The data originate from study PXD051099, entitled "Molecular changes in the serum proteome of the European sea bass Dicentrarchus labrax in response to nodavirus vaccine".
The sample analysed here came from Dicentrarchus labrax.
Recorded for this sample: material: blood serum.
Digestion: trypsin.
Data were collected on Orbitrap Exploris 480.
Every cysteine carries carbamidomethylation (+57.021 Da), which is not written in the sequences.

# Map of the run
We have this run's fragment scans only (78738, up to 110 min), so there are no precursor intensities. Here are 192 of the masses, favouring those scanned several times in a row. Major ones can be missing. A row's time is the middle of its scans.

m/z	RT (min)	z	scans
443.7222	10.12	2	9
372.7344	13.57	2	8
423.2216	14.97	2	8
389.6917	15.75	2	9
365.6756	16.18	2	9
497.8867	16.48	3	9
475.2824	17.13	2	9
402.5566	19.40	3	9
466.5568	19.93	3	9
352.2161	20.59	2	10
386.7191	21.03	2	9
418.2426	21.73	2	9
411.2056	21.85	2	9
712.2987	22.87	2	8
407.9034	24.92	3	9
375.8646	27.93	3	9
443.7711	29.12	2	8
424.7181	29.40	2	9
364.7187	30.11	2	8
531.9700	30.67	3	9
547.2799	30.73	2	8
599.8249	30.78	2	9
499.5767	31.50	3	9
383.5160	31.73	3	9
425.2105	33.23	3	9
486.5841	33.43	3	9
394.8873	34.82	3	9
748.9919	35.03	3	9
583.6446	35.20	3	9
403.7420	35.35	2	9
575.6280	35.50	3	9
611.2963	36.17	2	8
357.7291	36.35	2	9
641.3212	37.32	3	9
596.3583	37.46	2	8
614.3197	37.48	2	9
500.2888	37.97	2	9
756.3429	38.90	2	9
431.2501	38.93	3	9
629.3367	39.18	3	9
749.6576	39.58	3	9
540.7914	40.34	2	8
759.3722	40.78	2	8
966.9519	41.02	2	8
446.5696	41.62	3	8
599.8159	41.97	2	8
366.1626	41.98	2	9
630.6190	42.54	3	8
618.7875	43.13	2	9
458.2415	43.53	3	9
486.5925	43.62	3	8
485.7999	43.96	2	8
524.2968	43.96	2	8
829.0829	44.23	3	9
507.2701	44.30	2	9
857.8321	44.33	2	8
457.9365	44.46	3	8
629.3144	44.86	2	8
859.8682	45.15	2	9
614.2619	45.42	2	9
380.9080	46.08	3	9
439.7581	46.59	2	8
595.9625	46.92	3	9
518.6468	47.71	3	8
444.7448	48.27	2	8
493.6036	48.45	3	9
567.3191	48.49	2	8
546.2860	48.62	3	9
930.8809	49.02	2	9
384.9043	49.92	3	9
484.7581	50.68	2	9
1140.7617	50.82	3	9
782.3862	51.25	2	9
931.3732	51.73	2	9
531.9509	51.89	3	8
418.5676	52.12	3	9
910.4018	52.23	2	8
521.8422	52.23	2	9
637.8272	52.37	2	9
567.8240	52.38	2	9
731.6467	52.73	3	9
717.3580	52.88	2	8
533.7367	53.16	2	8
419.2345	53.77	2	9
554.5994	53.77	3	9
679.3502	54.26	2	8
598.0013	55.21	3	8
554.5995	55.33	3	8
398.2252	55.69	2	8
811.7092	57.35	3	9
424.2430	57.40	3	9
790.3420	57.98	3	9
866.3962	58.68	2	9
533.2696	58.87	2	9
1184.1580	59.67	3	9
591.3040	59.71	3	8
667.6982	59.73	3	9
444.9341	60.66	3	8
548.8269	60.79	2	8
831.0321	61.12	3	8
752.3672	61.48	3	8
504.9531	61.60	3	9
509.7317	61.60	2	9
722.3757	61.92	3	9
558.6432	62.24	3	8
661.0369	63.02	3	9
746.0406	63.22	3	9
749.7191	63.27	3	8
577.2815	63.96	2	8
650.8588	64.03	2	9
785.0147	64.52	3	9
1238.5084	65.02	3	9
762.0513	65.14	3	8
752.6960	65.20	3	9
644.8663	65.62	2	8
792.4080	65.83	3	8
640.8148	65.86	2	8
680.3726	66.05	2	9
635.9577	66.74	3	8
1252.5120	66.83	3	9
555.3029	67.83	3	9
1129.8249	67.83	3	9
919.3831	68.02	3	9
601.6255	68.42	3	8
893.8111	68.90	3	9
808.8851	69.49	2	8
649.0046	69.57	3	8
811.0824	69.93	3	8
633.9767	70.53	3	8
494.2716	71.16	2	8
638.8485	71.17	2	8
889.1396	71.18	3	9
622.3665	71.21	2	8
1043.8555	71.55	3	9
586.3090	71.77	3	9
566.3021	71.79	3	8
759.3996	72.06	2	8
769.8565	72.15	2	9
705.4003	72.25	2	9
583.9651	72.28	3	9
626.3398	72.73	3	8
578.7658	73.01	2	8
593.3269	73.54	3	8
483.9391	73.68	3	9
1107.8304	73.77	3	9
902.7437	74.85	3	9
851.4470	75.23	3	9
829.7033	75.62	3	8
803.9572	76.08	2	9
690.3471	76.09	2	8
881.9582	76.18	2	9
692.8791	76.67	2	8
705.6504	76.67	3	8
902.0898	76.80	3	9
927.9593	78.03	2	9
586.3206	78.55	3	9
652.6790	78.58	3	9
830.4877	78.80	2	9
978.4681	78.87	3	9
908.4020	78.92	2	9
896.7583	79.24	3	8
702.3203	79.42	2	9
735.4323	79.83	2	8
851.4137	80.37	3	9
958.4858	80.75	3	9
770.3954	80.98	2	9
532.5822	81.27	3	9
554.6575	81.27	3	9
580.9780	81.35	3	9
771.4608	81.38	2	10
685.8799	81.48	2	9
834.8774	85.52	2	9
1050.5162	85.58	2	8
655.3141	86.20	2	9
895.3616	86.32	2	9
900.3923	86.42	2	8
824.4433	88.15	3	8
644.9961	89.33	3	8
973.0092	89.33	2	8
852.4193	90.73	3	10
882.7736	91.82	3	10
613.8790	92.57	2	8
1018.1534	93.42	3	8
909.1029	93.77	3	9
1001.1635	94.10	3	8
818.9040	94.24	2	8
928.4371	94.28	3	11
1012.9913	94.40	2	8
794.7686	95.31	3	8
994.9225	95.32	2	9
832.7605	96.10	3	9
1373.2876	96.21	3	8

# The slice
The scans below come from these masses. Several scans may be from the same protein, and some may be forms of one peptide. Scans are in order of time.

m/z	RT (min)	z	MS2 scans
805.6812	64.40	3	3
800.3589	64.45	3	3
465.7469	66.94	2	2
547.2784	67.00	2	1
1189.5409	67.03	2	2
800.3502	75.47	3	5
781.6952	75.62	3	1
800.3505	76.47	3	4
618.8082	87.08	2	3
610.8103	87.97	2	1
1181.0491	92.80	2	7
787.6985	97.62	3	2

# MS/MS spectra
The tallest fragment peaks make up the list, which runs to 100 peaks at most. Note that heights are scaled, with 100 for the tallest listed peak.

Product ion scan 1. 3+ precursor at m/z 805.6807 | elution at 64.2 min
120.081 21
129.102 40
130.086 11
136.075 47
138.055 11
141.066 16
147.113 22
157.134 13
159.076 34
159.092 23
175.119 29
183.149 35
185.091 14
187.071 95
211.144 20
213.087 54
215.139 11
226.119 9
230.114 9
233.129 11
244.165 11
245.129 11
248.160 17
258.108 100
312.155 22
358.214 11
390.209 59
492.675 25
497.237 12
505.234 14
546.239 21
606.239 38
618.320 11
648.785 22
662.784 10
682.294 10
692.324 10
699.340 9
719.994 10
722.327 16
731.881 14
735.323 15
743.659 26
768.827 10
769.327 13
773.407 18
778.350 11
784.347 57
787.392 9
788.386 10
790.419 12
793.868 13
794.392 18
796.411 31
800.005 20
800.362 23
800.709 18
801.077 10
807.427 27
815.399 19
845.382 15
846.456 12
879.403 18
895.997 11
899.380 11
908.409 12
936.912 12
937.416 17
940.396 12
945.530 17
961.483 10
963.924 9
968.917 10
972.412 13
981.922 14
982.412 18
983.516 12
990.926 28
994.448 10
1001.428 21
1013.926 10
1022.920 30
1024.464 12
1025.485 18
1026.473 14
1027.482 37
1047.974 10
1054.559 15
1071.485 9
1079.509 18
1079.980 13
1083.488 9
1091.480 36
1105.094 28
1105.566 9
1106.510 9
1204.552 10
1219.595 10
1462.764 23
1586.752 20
Explained peaks: 175.12 [y1] | 390.21 [y4] | 505.23 [y5] | 618.32 [y6] | 879.40 [y8] | 1091.48 [y10] | 546.24 [y10(2+)] | 1204.55 [y11] | 972.41 [y17(2+)] | 1022.92 [y18(2+)] | 743.66 [y20(3+)] | 187.07 [b2] | 258.11 [b3] | 815.40 [y8-CH4SO] | 1027.48 [y10-CH4SO] | 899.38 [y16-NH3(2+)] | 940.40 [y17-CH4SO(2+)] | 990.93 [y18-CH4SO(2+)] | 1013.93 [y18-H2O(2+)] | 159.08 [a2] | 230.11 [a3] | 784.35 [prec-CH4SO(3+)] | 800.01 [prec-NH3(3+)]
Proposed peptide: GEALTEETDVQLPDNM(ox)IDGSAR with a calcium ion in place of two protons (+37.947 Da); the site is not settled
Confidence: 90%

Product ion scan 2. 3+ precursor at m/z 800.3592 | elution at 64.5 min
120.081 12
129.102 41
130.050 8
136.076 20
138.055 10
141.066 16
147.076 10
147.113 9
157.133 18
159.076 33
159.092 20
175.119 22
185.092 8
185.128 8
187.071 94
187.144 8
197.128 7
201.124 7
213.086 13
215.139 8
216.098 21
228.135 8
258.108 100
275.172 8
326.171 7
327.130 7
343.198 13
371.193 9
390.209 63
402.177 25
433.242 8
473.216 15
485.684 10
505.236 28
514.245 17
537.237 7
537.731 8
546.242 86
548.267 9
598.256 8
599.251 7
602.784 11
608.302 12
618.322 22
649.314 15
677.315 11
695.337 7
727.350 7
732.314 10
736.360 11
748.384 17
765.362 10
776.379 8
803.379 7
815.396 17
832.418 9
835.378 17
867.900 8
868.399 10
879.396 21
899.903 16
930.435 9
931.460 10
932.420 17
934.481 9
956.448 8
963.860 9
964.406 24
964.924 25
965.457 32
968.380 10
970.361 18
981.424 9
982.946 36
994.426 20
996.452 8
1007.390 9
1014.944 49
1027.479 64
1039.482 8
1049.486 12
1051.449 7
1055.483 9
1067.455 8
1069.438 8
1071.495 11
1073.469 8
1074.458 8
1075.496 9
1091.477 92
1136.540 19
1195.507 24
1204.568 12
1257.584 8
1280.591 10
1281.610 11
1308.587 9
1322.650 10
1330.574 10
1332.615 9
Relative to scan 1, this peptide measures about 15.96 Da lighter. Shared peaks include scan 1's y1, y4, y5, y6, y8, y10, y10(2+) and y11. Shifted by that mass, divided by the ion's charge: scan 1's y18(2+) to 1014.94.
Explained peaks: 175.12 [y1] | 390.21 [y4] | 505.24 [y5] | 618.32 [y6] | 765.36 [y7] | 879.40 [y8] | 994.43 [y9] | 1091.48 [y10] | 546.24 [y10(2+)] | 1204.57 [y11] | 602.78 [y11(2+)] | 1332.62 [y12] | 835.38 [y15(2+)] | 899.90 [y16(2+)] | 964.41 [y17(2+)] | 1014.94 [y18(2+)] | 1071.50 [y19(2+)] | 187.07 [b2] | 258.11 [b3] | 371.19 [b4] | 968.38 [b9] | 1067.46 [b10] | 1195.51 [b11] | 1308.59 [b12] | 815.40 [y8-CH4SO] | 1027.48 [y10-CH4SO] | 1073.47 [y10-H2O] | 1074.46 [y10-NH3] | 514.25 [y10-CH4SO(2+)] | 537.24 [y10-H2O(2+)] | 537.73 [y10-NH3(2+)] | 803.38 [y15-CH4SO(2+)] | 867.90 [y16-CH4SO(2+)] | 932.42 [y17-CH4SO(2+)] | 982.95 [y18-CH4SO(2+)] | 1039.48 [y19-CH4SO(2+)] | 159.08 [a2] | 343.20 [a4] | 1280.59 [a12] | 157.13 [int. AL-CO] | 185.09 [int. PD-CO] | 185.13 [int. AL] | 187.14 [int. LT-CO] | 197.13 [int. LT-H2O] | 213.09 [int. PD] | 215.14 [int. LT] | 216.10 [int. GSA] | 228.14 [int. VQ] | 326.17 [int. LPD] | 327.13 [int. PDN] | 868.40 [y16-CH4SO(2+) isotope]
Proposed peptide: GEALTEETDVQLPDNM(ox)IDGSAR with a sodium ion in place of a proton (+21.982 Da) (unlocalised)
Confidence: 90%

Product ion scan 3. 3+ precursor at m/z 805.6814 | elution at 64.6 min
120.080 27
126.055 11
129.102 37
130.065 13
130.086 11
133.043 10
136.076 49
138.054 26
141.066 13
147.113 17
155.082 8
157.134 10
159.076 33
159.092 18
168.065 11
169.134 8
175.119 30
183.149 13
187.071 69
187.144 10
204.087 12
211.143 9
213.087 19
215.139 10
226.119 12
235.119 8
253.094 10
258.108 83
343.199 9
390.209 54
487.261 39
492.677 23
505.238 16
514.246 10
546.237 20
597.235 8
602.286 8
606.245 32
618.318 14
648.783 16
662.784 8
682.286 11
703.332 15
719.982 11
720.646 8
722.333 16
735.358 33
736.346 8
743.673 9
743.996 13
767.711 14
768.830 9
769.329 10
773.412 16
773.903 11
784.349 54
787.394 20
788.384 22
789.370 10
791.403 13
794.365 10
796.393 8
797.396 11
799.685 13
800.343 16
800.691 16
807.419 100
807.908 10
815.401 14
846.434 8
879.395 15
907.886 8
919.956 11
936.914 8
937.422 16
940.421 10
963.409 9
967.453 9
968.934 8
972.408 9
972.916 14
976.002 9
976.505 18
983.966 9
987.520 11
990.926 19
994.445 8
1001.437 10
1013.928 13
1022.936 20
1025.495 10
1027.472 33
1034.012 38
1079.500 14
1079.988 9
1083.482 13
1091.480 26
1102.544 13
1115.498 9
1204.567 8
The same precursor as scan 1 and at about the same time. A modification may sit on another residue here, which would move the fragments between the two sites. The peaks in common include that scan's y5, y6, y8, y10, y10(2+), y11, y17(2+) and y18(2+).
Explained peaks: 175.12 [y1] | 390.21 [y4] | 505.24 [y5] | 618.32 [y6] | 879.40 [y8] | 994.45 [y9] | 1091.48 [y10] | 546.24 [y10(2+)] | 1204.57 [y11] | 907.89 [y16(2+)] | 972.41 [y17(2+)] | 1022.94 [y18(2+)] | 719.98 [y19(3+)] | 187.07 [b2] | 258.11 [b3] | 815.40 [y8-CH4SO] | 514.25 [y10-CH4SO(2+)] | 963.41 [y17-H2O(2+)] | 990.93 [y18-CH4SO(2+)] | 1013.93 [y18-H2O(2+)] | 159.08 [a2] | 784.35 [prec-CH4SO(3+)] | 799.69 [prec-H2O(3+)] | 972.92 [y17(2+) isotope]
Proposed peptide: GEALTEETDVQLPDNM(ox)IDGSAR with a calcium ion in place of two protons (+37.947 Da) (unlocalised)
Confidence: 90%

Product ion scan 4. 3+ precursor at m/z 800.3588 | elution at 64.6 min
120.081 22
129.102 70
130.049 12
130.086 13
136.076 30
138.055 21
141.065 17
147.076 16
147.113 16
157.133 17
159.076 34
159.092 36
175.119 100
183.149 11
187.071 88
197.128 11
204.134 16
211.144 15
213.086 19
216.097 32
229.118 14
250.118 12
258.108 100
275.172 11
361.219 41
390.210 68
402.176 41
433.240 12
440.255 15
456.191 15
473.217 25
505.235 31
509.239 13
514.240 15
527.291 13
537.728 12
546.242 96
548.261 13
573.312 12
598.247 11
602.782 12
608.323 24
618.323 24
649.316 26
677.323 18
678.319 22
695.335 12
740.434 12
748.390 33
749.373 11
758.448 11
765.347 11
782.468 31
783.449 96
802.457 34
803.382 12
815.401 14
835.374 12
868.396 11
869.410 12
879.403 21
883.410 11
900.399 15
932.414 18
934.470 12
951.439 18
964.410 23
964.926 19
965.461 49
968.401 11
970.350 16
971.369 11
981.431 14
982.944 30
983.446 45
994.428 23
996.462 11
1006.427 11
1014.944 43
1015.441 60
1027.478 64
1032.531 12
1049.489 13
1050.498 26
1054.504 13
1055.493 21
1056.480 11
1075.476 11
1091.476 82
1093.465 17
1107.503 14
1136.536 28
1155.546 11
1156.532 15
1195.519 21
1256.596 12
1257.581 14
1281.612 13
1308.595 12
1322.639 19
The same precursor as scan 2 and at about the same time. Recurring here: scan 2's y8, y9, y10, y10(2+), y11(2+), y15(2+), y17(2+) and y18(2+).
Explained peaks: 175.12 [y1] | 390.21 [y4] | 505.24 [y5] | 618.32 [y6] | 765.35 [y7] | 879.40 [y8] | 994.43 [y9] | 1091.48 [y10] | 546.24 [y10(2+)] | 602.78 [y11(2+)] | 835.37 [y15(2+)] | 964.41 [y17(2+)] | 1014.94 [y18(2+)] | 187.07 [b2] | 258.11 [b3] | 968.40 [b9] | 1195.52 [b11] | 1308.60 [b12] | 815.40 [y8-CH4SO] | 1027.48 [y10-CH4SO] | 514.24 [y10-CH4SO(2+)] | 537.73 [y10-NH3(2+)] | 803.38 [y15-CH4SO(2+)] | 982.94 [y18-CH4SO(2+)] | 1006.43 [y18-NH3(2+)] | 159.08 [a2] | 216.10 [int. GSA] | 983.45 [y18-CH4SO(2+) isotope] | 1015.44 [y18(2+) isotope]
Proposed peptide: GEALTEETDVQLPDNM(ox)IDGSAR and a sodium ion in place of a proton (+21.982 Da), position not fixed by the fragments
Confidence: 90%

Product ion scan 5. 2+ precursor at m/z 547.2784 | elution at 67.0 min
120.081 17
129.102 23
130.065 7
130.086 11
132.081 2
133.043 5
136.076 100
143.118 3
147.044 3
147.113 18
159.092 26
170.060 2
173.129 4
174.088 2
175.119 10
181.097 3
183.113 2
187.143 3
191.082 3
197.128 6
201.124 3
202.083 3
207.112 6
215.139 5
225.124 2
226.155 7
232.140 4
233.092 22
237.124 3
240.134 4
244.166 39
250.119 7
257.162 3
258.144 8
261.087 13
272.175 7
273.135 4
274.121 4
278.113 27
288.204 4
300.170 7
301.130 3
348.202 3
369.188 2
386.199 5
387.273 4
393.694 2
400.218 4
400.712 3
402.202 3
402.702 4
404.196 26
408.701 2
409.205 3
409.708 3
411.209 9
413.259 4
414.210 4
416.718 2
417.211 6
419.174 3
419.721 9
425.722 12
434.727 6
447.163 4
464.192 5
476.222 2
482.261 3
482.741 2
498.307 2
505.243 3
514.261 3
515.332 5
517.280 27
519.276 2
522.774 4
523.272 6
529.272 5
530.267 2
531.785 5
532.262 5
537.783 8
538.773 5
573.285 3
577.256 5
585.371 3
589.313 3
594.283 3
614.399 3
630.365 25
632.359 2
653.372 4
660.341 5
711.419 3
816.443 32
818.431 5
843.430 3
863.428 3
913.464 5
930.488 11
Explained peaks: 147.11 [y1] | 244.17 [y2] | 404.20 [y3] | 517.28 [y4] | 630.37 [y5] | 816.44 [y6] | 930.49 [y7] | 278.11 [b2] | 464.19 [b3] | 129.10 [y1-H2O] | 130.09 [y1-NH3] | 226.16 [y2-H2O] | 913.46 [y7-NH3] | 261.09 [b2-NH3] | 447.16 [b3-NH3] | 250.12 [a2] | 272.18 [int. WL-CO] | 273.14 [int. NW-CO] | 274.12 [int. LC] | 300.17 [int. WL] | 301.13 [int. NW] | 414.21 [int. NWL] | 573.29 [int. WLLC] | 133.04 [immonium C(cam)] | 136.08 [immonium Y] | 159.09 [immonium W]
Proposed peptide: YNWLLCPK
Confidence: 99%

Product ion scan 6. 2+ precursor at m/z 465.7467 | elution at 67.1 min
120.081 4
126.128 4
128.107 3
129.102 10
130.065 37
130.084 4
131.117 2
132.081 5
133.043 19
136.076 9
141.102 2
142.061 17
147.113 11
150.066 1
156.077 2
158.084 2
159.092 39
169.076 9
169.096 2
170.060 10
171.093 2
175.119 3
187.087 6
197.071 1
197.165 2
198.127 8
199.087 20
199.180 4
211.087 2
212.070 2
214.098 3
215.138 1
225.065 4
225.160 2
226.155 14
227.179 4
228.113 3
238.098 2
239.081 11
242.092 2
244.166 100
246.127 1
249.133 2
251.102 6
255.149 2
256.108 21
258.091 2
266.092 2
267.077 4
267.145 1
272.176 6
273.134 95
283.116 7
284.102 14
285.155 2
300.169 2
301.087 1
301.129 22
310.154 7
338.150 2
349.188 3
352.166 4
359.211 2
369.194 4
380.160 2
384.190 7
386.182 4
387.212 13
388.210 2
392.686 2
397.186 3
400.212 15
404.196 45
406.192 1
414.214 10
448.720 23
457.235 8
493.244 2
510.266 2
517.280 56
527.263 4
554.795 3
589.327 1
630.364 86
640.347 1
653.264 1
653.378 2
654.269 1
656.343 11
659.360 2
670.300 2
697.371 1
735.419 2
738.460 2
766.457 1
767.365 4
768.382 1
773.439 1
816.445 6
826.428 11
Compared with scan 5, this peptide measures about 163.06 Da lighter. Recurring here: scan 5's y1, y2, y3, y4, y5 and y6. Moved by the same mass: that scan's b3 to 301.13 (b2 here).
Explained peaks: 147.11 [y1] | 244.17 [y2] | 404.20 [y3] | 517.28 [y4] | 630.36 [y5] | 816.45 [y6] | 301.13 [b2] | 414.21 [b3] | 129.10 [y1-H2O] | 130.08 [y1-NH3] | 226.16 [y2-H2O] | 400.21 [y6-NH3(2+)] | 283.12 [b2-H2O] | 284.10 [b2-NH3] | 397.19 [b3-NH3] | 510.27 [b4-NH3] | 670.30 [b5-NH3] | 273.13 [a2] | 457.24 [prec-NH3(2+)] | 258.09 [int. CP] | 272.18 [int. WL-CO] | 300.17 [int. WL] | 133.04 [immonium C(cam)] | 159.09 [immonium W]
Proposed peptide: NWLLCPK
Confidence: 99%

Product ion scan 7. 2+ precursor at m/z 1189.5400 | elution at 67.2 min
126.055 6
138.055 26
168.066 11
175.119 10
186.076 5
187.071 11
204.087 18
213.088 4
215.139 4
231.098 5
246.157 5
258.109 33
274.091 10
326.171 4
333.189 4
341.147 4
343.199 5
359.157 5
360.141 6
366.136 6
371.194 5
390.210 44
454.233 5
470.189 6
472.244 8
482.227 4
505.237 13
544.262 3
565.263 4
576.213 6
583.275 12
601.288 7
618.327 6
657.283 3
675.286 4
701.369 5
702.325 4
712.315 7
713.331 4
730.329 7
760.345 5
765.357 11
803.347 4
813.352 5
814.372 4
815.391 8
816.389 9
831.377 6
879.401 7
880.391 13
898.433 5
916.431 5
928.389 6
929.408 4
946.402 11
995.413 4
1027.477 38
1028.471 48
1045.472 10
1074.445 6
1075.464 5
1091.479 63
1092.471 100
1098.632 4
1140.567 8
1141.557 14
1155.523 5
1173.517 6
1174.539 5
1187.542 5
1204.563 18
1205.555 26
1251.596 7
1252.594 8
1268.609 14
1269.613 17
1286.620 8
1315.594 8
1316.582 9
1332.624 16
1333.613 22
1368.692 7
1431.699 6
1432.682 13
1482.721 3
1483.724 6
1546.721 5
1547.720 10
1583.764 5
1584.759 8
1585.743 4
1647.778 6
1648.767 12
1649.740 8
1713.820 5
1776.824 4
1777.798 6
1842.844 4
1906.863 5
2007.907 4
Relative to scan 4, the neutral mass is about 20.99 Da lighter. The peaks in common include that scan's b2, b3, y1, y4, y5, y6 and y7.
Explained peaks: 175.12 [y1] | 246.16 [y2] | 333.19 [y3] | 390.21 [y4] | 505.24 [y5] | 618.33 [y6] | 765.36 [y7] | 880.39 [y8] | 995.41 [y9] | 1092.47 [y10] | 1205.56 [y11] | 1333.61 [y12] | 1432.68 [y13] | 1547.72 [y14] | 1648.77 [y15] | 1777.80 [y16] | 1906.86 [y17] | 2007.91 [y18] | 187.07 [b2] | 258.11 [b3] | 371.19 [b4] | 472.24 [b5] | 601.29 [b6] | 730.33 [b7] | 831.38 [b8] | 946.40 [b9] | 1045.47 [b10] | 1173.52 [b11] | 1286.62 [b12] | 816.39 [y8-CH4SO] | 1028.47 [y10-CH4SO] | 1074.45 [y10-H2O] | 1141.56 [y11-CH4SO] | 1187.54 [y11-H2O] | 1269.61 [y12-CH4SO] | 1315.59 [y12-H2O] | 1316.58 [y12-NH3] | 1584.76 [y15-CH4SO] | 1842.84 [y17-CH4SO] | 454.23 [b5-H2O] | 583.28 [b6-H2O] | 712.32 [b7-H2O] | 813.35 [b8-H2O] | 928.39 [b9-H2O] | 1027.48 [b10-H2O] | 1155.52 [b11-H2O] | 1268.61 [b12-H2O] | 343.20 [a4] | 213.09 [int. PD] | 215.14 [int. LT] | 231.10 [int. TE] | 326.17 [int. LPD] | 360.14 [int. TEE]
Proposed peptide: GEALTEETDVQLPDN(deam)M(ox)IDGSAR
Confidence: 98%

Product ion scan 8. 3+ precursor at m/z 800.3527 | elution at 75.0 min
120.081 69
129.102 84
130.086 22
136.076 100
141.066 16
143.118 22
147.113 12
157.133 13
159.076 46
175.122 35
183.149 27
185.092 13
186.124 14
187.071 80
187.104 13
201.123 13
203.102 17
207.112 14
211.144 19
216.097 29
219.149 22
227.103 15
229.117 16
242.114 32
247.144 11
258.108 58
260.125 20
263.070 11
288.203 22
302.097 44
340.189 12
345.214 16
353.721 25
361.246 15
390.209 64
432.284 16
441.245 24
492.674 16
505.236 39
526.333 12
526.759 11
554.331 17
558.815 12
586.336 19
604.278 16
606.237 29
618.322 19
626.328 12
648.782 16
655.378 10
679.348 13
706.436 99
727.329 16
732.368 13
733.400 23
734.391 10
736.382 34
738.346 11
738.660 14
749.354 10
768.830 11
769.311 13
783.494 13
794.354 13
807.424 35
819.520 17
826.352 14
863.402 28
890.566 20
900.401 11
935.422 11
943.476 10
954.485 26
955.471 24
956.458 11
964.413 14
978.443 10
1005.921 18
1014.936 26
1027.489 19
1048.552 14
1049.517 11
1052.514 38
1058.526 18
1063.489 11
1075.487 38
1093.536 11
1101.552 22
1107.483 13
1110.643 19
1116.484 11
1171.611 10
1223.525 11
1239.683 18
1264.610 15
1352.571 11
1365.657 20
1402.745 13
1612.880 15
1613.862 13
Same precursor as scan 4, but 10 min later. A modification may sit on another residue here, which would move the fragments between the two sites. Recurring here: scan 4's b2, b3, y1, y4, y5, y6, y17(2+) and y18(2+).
Explained peaks: 175.12 [y1] | 390.21 [y4] | 505.24 [y5] | 618.32 [y6] | 749.35 [y7] | 863.40 [y8] | 978.44 [y9] | 1075.49 [y10] | 964.41 [y17(2+)] | 1014.94 [y18(2+)] | 187.07 [b2] | 258.11 [b3] | 1005.92 [y18-H2O(2+)] | 159.08 [a2] | 794.35 [prec-H2O(3+)] | 216.10 [int. GSA]
Proposed peptide: GEALTEETDVQLPDNMIDGSAR plus a potassium ion in place of a proton (+37.956 Da), site not determined
Confidence: 90%

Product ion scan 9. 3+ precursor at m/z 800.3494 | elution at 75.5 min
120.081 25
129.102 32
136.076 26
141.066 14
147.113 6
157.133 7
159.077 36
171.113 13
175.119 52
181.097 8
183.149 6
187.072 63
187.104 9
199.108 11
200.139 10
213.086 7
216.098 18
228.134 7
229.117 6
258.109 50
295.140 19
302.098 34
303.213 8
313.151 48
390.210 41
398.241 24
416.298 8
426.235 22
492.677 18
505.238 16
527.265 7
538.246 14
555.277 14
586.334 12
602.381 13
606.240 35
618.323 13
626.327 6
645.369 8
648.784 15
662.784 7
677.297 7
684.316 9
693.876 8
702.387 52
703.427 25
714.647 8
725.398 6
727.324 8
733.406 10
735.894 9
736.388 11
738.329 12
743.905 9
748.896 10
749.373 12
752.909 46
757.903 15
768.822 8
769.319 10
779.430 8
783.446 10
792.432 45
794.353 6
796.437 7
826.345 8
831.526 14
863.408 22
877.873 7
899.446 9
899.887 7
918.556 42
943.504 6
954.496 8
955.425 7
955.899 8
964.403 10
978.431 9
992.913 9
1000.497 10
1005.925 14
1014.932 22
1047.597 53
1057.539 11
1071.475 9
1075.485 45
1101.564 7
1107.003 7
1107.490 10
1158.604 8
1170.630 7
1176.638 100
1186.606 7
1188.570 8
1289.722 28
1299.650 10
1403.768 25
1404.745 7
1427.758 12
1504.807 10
Against scan 1, this peptide measures about 15.99 Da lighter. The peaks in common include that scan's b2, b3, y1, y4, y5 and y6. Moved by the same mass, divided by the ion's charge: scan 1's y8 to 863.41, y10 to 1075.49, y10(2+) to 538.25, y11 to 1188.57, y17(2+) to 964.40.
Explained peaks: 175.12 [y1] | 390.21 [y4] | 505.24 [y5] | 618.32 [y6] | 863.41 [y8] | 978.43 [y9] | 1075.49 [y10] | 538.25 [y10(2+)] | 1188.57 [y11] | 899.89 [y16(2+)] | 964.40 [y17(2+)] | 1014.93 [y18(2+)] | 1071.48 [y19(2+)] | 714.65 [y19(3+)] | 1107.00 [y20(2+)] | 738.33 [y20(3+)] | 187.07 [b2] | 258.11 [b3] | 955.90 [y17-NH3(2+)] | 1005.93 [y18-H2O(2+)] | 159.08 [a2] | 794.35 [prec-H2O(3+)] | 216.10 [int. GSA]
Proposed peptide: GEALTEETDVQLPDNMIDGSAR with a calcium ion in place of two protons (+37.947 Da); the site is not settled
Confidence: 90%

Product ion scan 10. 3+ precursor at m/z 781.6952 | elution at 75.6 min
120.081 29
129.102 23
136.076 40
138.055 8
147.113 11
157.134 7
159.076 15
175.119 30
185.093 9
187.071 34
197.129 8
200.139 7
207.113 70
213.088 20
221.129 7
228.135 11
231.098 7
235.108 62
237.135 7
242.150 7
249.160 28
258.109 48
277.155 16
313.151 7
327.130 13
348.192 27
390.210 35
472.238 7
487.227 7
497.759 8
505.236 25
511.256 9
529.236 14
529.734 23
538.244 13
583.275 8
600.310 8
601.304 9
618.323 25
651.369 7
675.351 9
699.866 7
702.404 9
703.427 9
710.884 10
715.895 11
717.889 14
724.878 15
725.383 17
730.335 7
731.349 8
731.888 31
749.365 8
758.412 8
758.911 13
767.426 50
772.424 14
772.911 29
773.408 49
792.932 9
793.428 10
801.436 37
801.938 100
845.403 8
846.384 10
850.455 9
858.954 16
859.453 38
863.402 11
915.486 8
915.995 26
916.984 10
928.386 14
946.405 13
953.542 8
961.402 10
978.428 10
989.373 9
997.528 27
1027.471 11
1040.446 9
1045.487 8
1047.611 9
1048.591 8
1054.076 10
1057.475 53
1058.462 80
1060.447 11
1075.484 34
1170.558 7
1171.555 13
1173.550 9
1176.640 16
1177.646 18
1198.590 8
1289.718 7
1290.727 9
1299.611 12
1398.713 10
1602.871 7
Explained peaks: no assignments
Proposed peptide: no reliable match

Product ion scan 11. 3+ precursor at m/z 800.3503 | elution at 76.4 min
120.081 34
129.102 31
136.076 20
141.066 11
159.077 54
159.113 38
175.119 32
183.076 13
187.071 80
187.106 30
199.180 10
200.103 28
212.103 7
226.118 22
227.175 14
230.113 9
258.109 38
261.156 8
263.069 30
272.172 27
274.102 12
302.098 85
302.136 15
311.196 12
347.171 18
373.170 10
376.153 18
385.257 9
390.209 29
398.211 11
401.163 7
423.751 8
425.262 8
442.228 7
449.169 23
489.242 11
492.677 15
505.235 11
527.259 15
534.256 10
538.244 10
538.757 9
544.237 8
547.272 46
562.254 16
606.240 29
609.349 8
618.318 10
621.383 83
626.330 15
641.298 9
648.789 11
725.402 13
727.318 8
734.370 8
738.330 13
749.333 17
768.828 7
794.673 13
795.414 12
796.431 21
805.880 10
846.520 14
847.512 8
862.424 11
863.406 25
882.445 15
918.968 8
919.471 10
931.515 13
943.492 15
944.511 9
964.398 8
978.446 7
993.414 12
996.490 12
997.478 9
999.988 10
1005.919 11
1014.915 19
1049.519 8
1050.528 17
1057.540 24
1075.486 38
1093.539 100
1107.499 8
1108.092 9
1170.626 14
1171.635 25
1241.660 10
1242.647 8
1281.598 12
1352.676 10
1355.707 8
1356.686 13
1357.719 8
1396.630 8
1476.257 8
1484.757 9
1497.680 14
The same precursor as scan 8. The peaks in common include scan 8's y4, y5, y6, y8, y9, y10, y17(2+) and y18(2+).
Explained peaks: 175.12 [y1] | 390.21 [y4] | 505.24 [y5] | 618.32 [y6] | 863.41 [y8] | 978.45 [y9] | 1075.49 [y10] | 538.24 [y10(2+)] | 964.40 [y17(2+)] | 1014.92 [y18(2+)] | 738.33 [y20(3+)] | 187.07 [b2] | 258.11 [b3] | 1005.92 [y18-H2O(2+)] | 159.08 [a2] | 230.11 [a3] | 794.67 [prec-NH3(3+)] | 373.17 [int. IDGS]
Proposed peptide: GEALTEETDVQLPDNMIDGSAR with a potassium ion in place of a proton (+37.956 Da); the site is not settled
Confidence: 90%

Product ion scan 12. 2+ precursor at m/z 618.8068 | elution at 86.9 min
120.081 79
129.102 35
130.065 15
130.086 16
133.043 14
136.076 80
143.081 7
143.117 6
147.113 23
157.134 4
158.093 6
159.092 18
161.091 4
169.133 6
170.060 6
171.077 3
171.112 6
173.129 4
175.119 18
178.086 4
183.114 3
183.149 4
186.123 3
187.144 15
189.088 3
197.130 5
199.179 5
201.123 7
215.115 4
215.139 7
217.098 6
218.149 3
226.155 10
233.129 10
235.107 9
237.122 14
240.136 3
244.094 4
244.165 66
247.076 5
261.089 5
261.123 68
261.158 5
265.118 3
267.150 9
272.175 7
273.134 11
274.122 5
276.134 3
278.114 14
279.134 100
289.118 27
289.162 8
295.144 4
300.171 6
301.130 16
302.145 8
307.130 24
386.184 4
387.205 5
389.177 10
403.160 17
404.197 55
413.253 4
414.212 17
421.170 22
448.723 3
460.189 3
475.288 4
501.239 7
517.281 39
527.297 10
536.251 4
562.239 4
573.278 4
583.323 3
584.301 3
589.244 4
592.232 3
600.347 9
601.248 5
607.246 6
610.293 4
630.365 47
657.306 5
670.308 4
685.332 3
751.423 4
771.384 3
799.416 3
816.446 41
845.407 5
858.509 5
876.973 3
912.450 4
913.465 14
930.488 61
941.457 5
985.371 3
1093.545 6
Against scan 5, this peptide measures about 143.06 Da heavier. Shared peaks include that scan's y1, y2, y3, y4, y5, y6 and y7. Shifted by that mass: scan 5's b2 to 421.17 (b3 here), b3 to 607.25 (b4 here).
Explained peaks: 147.11 [y1] | 244.17 [y2] | 404.20 [y3] | 517.28 [y4] | 630.37 [y5] | 816.45 [y6] | 930.49 [y7] | 1093.55 [y8] | 307.13 [b2] | 421.17 [b3] | 607.25 [b4] | 129.10 [y1-H2O] | 130.09 [y1-NH3] | 226.16 [y2-H2O] | 386.18 [y3-H2O] | 799.42 [y6-NH3] | 913.47 [y7-NH3] | 289.12 [b2-H2O] | 403.16 [b3-H2O] | 589.24 [b4-H2O] | 279.13 [a2] | 610.29 [prec-NH3(2+)] | 272.18 [int. WL-CO] | 273.13 [int. NW-CO] | 274.12 [int. LC] | 278.11 [int. YN] | 300.17 [int. WL] | 301.13 [int. NW] | 387.21 [int. LLC] | 413.25 [int. WLL] | 414.21 [int. NWL] | 527.30 [int. NWLL] | 133.04 [immonium C(cam)] | 136.08 [immonium Y] | 159.09 [immonium W]
Proposed peptide: (ac)-TYNWLLCPK
Confidence: 85%
Lower-ranked matches: another sequence or form (confidence 15%)

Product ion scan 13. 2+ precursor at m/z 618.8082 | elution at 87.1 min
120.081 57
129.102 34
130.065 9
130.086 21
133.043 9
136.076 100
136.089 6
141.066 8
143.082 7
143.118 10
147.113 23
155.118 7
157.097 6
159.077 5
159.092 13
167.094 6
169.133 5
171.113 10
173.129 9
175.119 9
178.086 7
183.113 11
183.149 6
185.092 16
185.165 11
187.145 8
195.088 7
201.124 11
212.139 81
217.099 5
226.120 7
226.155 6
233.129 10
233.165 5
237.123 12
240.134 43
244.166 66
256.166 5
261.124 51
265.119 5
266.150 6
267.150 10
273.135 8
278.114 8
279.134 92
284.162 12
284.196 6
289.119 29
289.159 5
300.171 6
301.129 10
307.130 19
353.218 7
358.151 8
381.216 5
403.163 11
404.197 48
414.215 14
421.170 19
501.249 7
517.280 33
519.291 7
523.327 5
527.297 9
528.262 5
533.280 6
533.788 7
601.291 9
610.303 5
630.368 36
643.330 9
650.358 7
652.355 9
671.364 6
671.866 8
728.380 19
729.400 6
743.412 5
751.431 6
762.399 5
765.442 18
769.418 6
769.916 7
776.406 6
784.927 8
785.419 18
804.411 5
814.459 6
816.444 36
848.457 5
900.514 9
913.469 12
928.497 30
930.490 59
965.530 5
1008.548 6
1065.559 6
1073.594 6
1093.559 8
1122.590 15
Same precursor as scan 12 and at about the same time. The peaks in common include scan 12's y1, y2, y3, y4, y5, y6, y7 and y8.
Explained peaks: 147.11 [y1] | 244.17 [y2] | 404.20 [y3] | 517.28 [y4] | 630.37 [y5] | 816.44 [y6] | 930.49 [y7] | 1093.56 [y8] | 307.13 [b2] | 421.17 [b3] | 129.10 [y1-H2O] | 130.09 [y1-NH3] | 226.16 [y2-H2O] | 913.47 [y7-NH3] | 289.12 [b2-H2O] | 403.16 [b3-H2O] | 279.13 [a2] | 610.30 [prec-NH3(2+)] | 273.14 [int. NW-CO] | 278.11 [int. YN] | 300.17 [int. WL] | 301.13 [int. NW] | 414.22 [int. NWL] | 527.30 [int. NWLL] | 133.04 [immonium C(cam)] | 136.08 [immonium Y] | 159.09 [immonium W]
Proposed peptide: (ac)-TYNWLLCPK
Confidence: 85%
Lower-ranked matches: another sequence or form (confidence 15%)

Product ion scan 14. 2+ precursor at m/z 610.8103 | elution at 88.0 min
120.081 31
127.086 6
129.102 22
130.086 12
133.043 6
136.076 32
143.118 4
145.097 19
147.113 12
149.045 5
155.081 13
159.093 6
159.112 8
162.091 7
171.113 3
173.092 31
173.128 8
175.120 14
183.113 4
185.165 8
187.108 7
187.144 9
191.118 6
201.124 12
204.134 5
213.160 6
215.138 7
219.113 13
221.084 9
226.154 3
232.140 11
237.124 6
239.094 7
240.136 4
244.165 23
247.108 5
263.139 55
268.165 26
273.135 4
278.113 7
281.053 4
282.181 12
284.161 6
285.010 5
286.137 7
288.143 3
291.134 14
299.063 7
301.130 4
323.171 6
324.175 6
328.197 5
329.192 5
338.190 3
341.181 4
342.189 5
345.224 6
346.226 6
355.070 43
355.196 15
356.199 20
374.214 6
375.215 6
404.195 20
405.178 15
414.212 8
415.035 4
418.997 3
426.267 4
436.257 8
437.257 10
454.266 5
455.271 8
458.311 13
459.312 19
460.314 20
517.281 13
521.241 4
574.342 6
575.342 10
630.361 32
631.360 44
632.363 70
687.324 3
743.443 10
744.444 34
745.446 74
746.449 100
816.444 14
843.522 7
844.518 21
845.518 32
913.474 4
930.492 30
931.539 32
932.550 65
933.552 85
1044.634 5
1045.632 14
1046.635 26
Relative to scan 12, this peptide measures about 15.99 Da lighter. The peaks in common include that scan's y1, y2, y3, y4, y5, y6 and y7. Moved by the same mass: that scan's b2 to 291.13, b3 to 405.18.
Explained peaks: 147.11 [y1] | 244.17 [y2] | 404.20 [y3] | 517.28 [y4] | 630.36 [y5] | 816.44 [y6] | 930.49 [y7] | 291.13 [b2] | 405.18 [b3] | 129.10 [y1-H2O] | 130.09 [y1-NH3] | 226.15 [y2-H2O] | 263.14 [a2] | 133.04 [immonium C(cam)] | 136.08 [immonium Y] | 159.09 [immonium W]
Proposed peptide: (+26)-TYNWLLCPK
Confidence: 70%
Lower-ranked matches: another sequence or form (confidence 30%)

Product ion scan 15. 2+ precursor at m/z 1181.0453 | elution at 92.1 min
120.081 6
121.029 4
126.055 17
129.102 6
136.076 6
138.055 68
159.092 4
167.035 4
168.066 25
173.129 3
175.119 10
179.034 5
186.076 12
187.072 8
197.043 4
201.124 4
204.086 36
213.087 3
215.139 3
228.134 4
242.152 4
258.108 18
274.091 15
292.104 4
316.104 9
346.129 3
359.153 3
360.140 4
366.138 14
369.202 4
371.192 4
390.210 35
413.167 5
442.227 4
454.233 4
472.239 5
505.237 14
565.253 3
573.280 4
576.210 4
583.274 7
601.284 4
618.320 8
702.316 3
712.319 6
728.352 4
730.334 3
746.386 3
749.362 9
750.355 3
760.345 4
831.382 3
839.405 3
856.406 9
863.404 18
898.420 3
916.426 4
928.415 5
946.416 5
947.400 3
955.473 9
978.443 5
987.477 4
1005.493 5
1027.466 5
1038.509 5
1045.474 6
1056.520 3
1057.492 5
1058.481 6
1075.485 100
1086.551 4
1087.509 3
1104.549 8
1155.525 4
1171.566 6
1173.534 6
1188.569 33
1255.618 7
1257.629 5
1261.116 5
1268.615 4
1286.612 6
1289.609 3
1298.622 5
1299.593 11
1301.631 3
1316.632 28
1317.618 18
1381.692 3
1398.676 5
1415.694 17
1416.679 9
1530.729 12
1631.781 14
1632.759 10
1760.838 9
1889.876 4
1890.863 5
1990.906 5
Relative to scan 9, the neutral mass is about 37.95 Da lighter. Shared peaks include scan 9's y1, y4, y5, y6, y8, y9, y10 and y11.
Explained peaks: 175.12 [y1] | 390.21 [y4] | 505.24 [y5] | 618.32 [y6] | 749.36 [y7] | 863.40 [y8] | 978.44 [y9] | 1075.49 [y10] | 1188.57 [y11] | 1316.63 [y12] | 1415.69 [y13] | 1530.73 [y14] | 1631.78 [y15] | 1760.84 [y16] | 1889.88 [y17] | 1990.91 [y18] | 187.07 [b2] | 258.11 [b3] | 371.19 [b4] | 472.24 [b5] | 601.28 [b6] | 730.33 [b7] | 831.38 [b8] | 1045.47 [b10] | 1173.53 [b11] | 1286.61 [b12] | 1298.62 [y12-H2O] | 1299.59 [y12-NH3] | 1398.68 [y13-NH3] | 454.23 [b5-H2O] | 583.27 [b6-H2O] | 712.32 [b7-H2O] | 1027.47 [b10-H2O] | 1155.53 [b11-H2O] | 1268.62 [b12-H2O] | 213.09 [int. PD] | 215.14 [int. LT] | 228.13 [int. VQ] | 242.15 [int. QL] | 360.14 [int. TEE]
Proposed peptide: GEALTEETDVQLPDNMIDGSAR
Confidence: 99%

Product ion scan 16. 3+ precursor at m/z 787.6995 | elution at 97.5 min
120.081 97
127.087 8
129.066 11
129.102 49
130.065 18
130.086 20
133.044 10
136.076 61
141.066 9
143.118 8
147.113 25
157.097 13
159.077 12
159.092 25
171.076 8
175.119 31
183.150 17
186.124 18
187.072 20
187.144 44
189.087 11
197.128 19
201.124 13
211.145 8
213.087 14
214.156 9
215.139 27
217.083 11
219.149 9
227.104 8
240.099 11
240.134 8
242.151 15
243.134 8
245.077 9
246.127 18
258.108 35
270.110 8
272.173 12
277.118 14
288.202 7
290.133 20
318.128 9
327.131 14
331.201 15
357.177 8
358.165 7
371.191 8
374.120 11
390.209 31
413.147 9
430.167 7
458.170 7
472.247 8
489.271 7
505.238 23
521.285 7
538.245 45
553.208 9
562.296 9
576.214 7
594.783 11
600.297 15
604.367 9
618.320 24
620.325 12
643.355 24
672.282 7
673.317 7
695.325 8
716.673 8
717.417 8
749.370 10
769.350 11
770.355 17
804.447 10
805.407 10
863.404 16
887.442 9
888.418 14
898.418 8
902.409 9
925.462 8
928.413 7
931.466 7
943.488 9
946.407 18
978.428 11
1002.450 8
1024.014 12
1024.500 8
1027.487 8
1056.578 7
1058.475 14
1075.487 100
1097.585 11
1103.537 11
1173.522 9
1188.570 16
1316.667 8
The same neutral mass as scan 15, in a different charge state, but 5 min later. Shared peaks include that scan's y4, y5, y6, y7, y8, y9, y10 and y11.
Explained peaks: 175.12 [y1] | 390.21 [y4] | 505.24 [y5] | 618.32 [y6] | 749.37 [y7] | 863.40 [y8] | 978.43 [y9] | 1075.49 [y10] | 538.25 [y10(2+)] | 1188.57 [y11] | 594.78 [y11(2+)] | 187.07 [b2] | 258.11 [b3] | 371.19 [b4] | 472.25 [b5] | 946.41 [b9] | 1173.52 [b11] | 1058.48 [y10-NH3] | 240.10 [b3-H2O] | 159.08 [a2] | 327.13 [int. PDN] | 458.17 [int. PDNM]
Proposed peptide: GEALTEETDVQLPDNMIDGSAR
Confidence: 99%

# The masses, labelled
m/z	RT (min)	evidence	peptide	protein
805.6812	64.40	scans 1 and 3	GEALTEETDVQLPDNM(ox)IDGSAR + a calcium ion in place of two protons (+37.947 Da) (site open)	Alpha-2-macroglobulin (A0A8P4G730)
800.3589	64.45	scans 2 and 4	GEALTEETDVQLPDNM(ox)IDGSAR, carrying a sodium ion in place of a proton (+21.982 Da) at an undetermined site	Alpha-2-macroglobulin (A0A8P4G730)
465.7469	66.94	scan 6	NWLLCPK	Alpha-2-macroglobulin (A0A8P4G730)
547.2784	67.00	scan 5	YNWLLCPK	Alpha-2-macroglobulin (A0A8P4G730)
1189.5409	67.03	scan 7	GEALTEETDVQLPDN(deam)M(ox)IDGSAR	Alpha-2-macroglobulin (A0A8P4G730)
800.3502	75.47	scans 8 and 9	GEALTEETDVQLPDNMIDGSAR + a potassium ion in place of a proton (+37.956 Da) (site open)	Alpha-2-macroglobulin (A0A8P4G730)
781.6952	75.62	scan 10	unknown	-
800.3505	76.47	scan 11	GEALTEETDVQLPDNMIDGSAR, carrying a potassium ion in place of a proton (+37.956 Da) at an undetermined site	Alpha-2-macroglobulin (A0A8P4G730)
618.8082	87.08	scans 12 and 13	(ac)-TYNWLLCPK	Alpha-2-macroglobulin (A0A8P4G730)
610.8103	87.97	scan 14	(+26)-TYNWLLCPK (uncertain)	Alpha-2-macroglobulin (A0A8P4G730), if the peptide is right
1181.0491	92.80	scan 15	GEALTEETDVQLPDNMIDGSAR	Alpha-2-macroglobulin (A0A8P4G730)
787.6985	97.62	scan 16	GEALTEETDVQLPDNMIDGSAR	Alpha-2-macroglobulin (A0A8P4G730)

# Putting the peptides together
- Scans 1, 2, 3, 4, 5, 6, 7, 8, 9, 11, 12, 13, 15 and 16: 4 peptides of Alpha-2-macroglobulin (LOC127362165, A0A8P4G730). These scans cover residues 929-959 of its 1460 residues. Scan 14 may belong here too.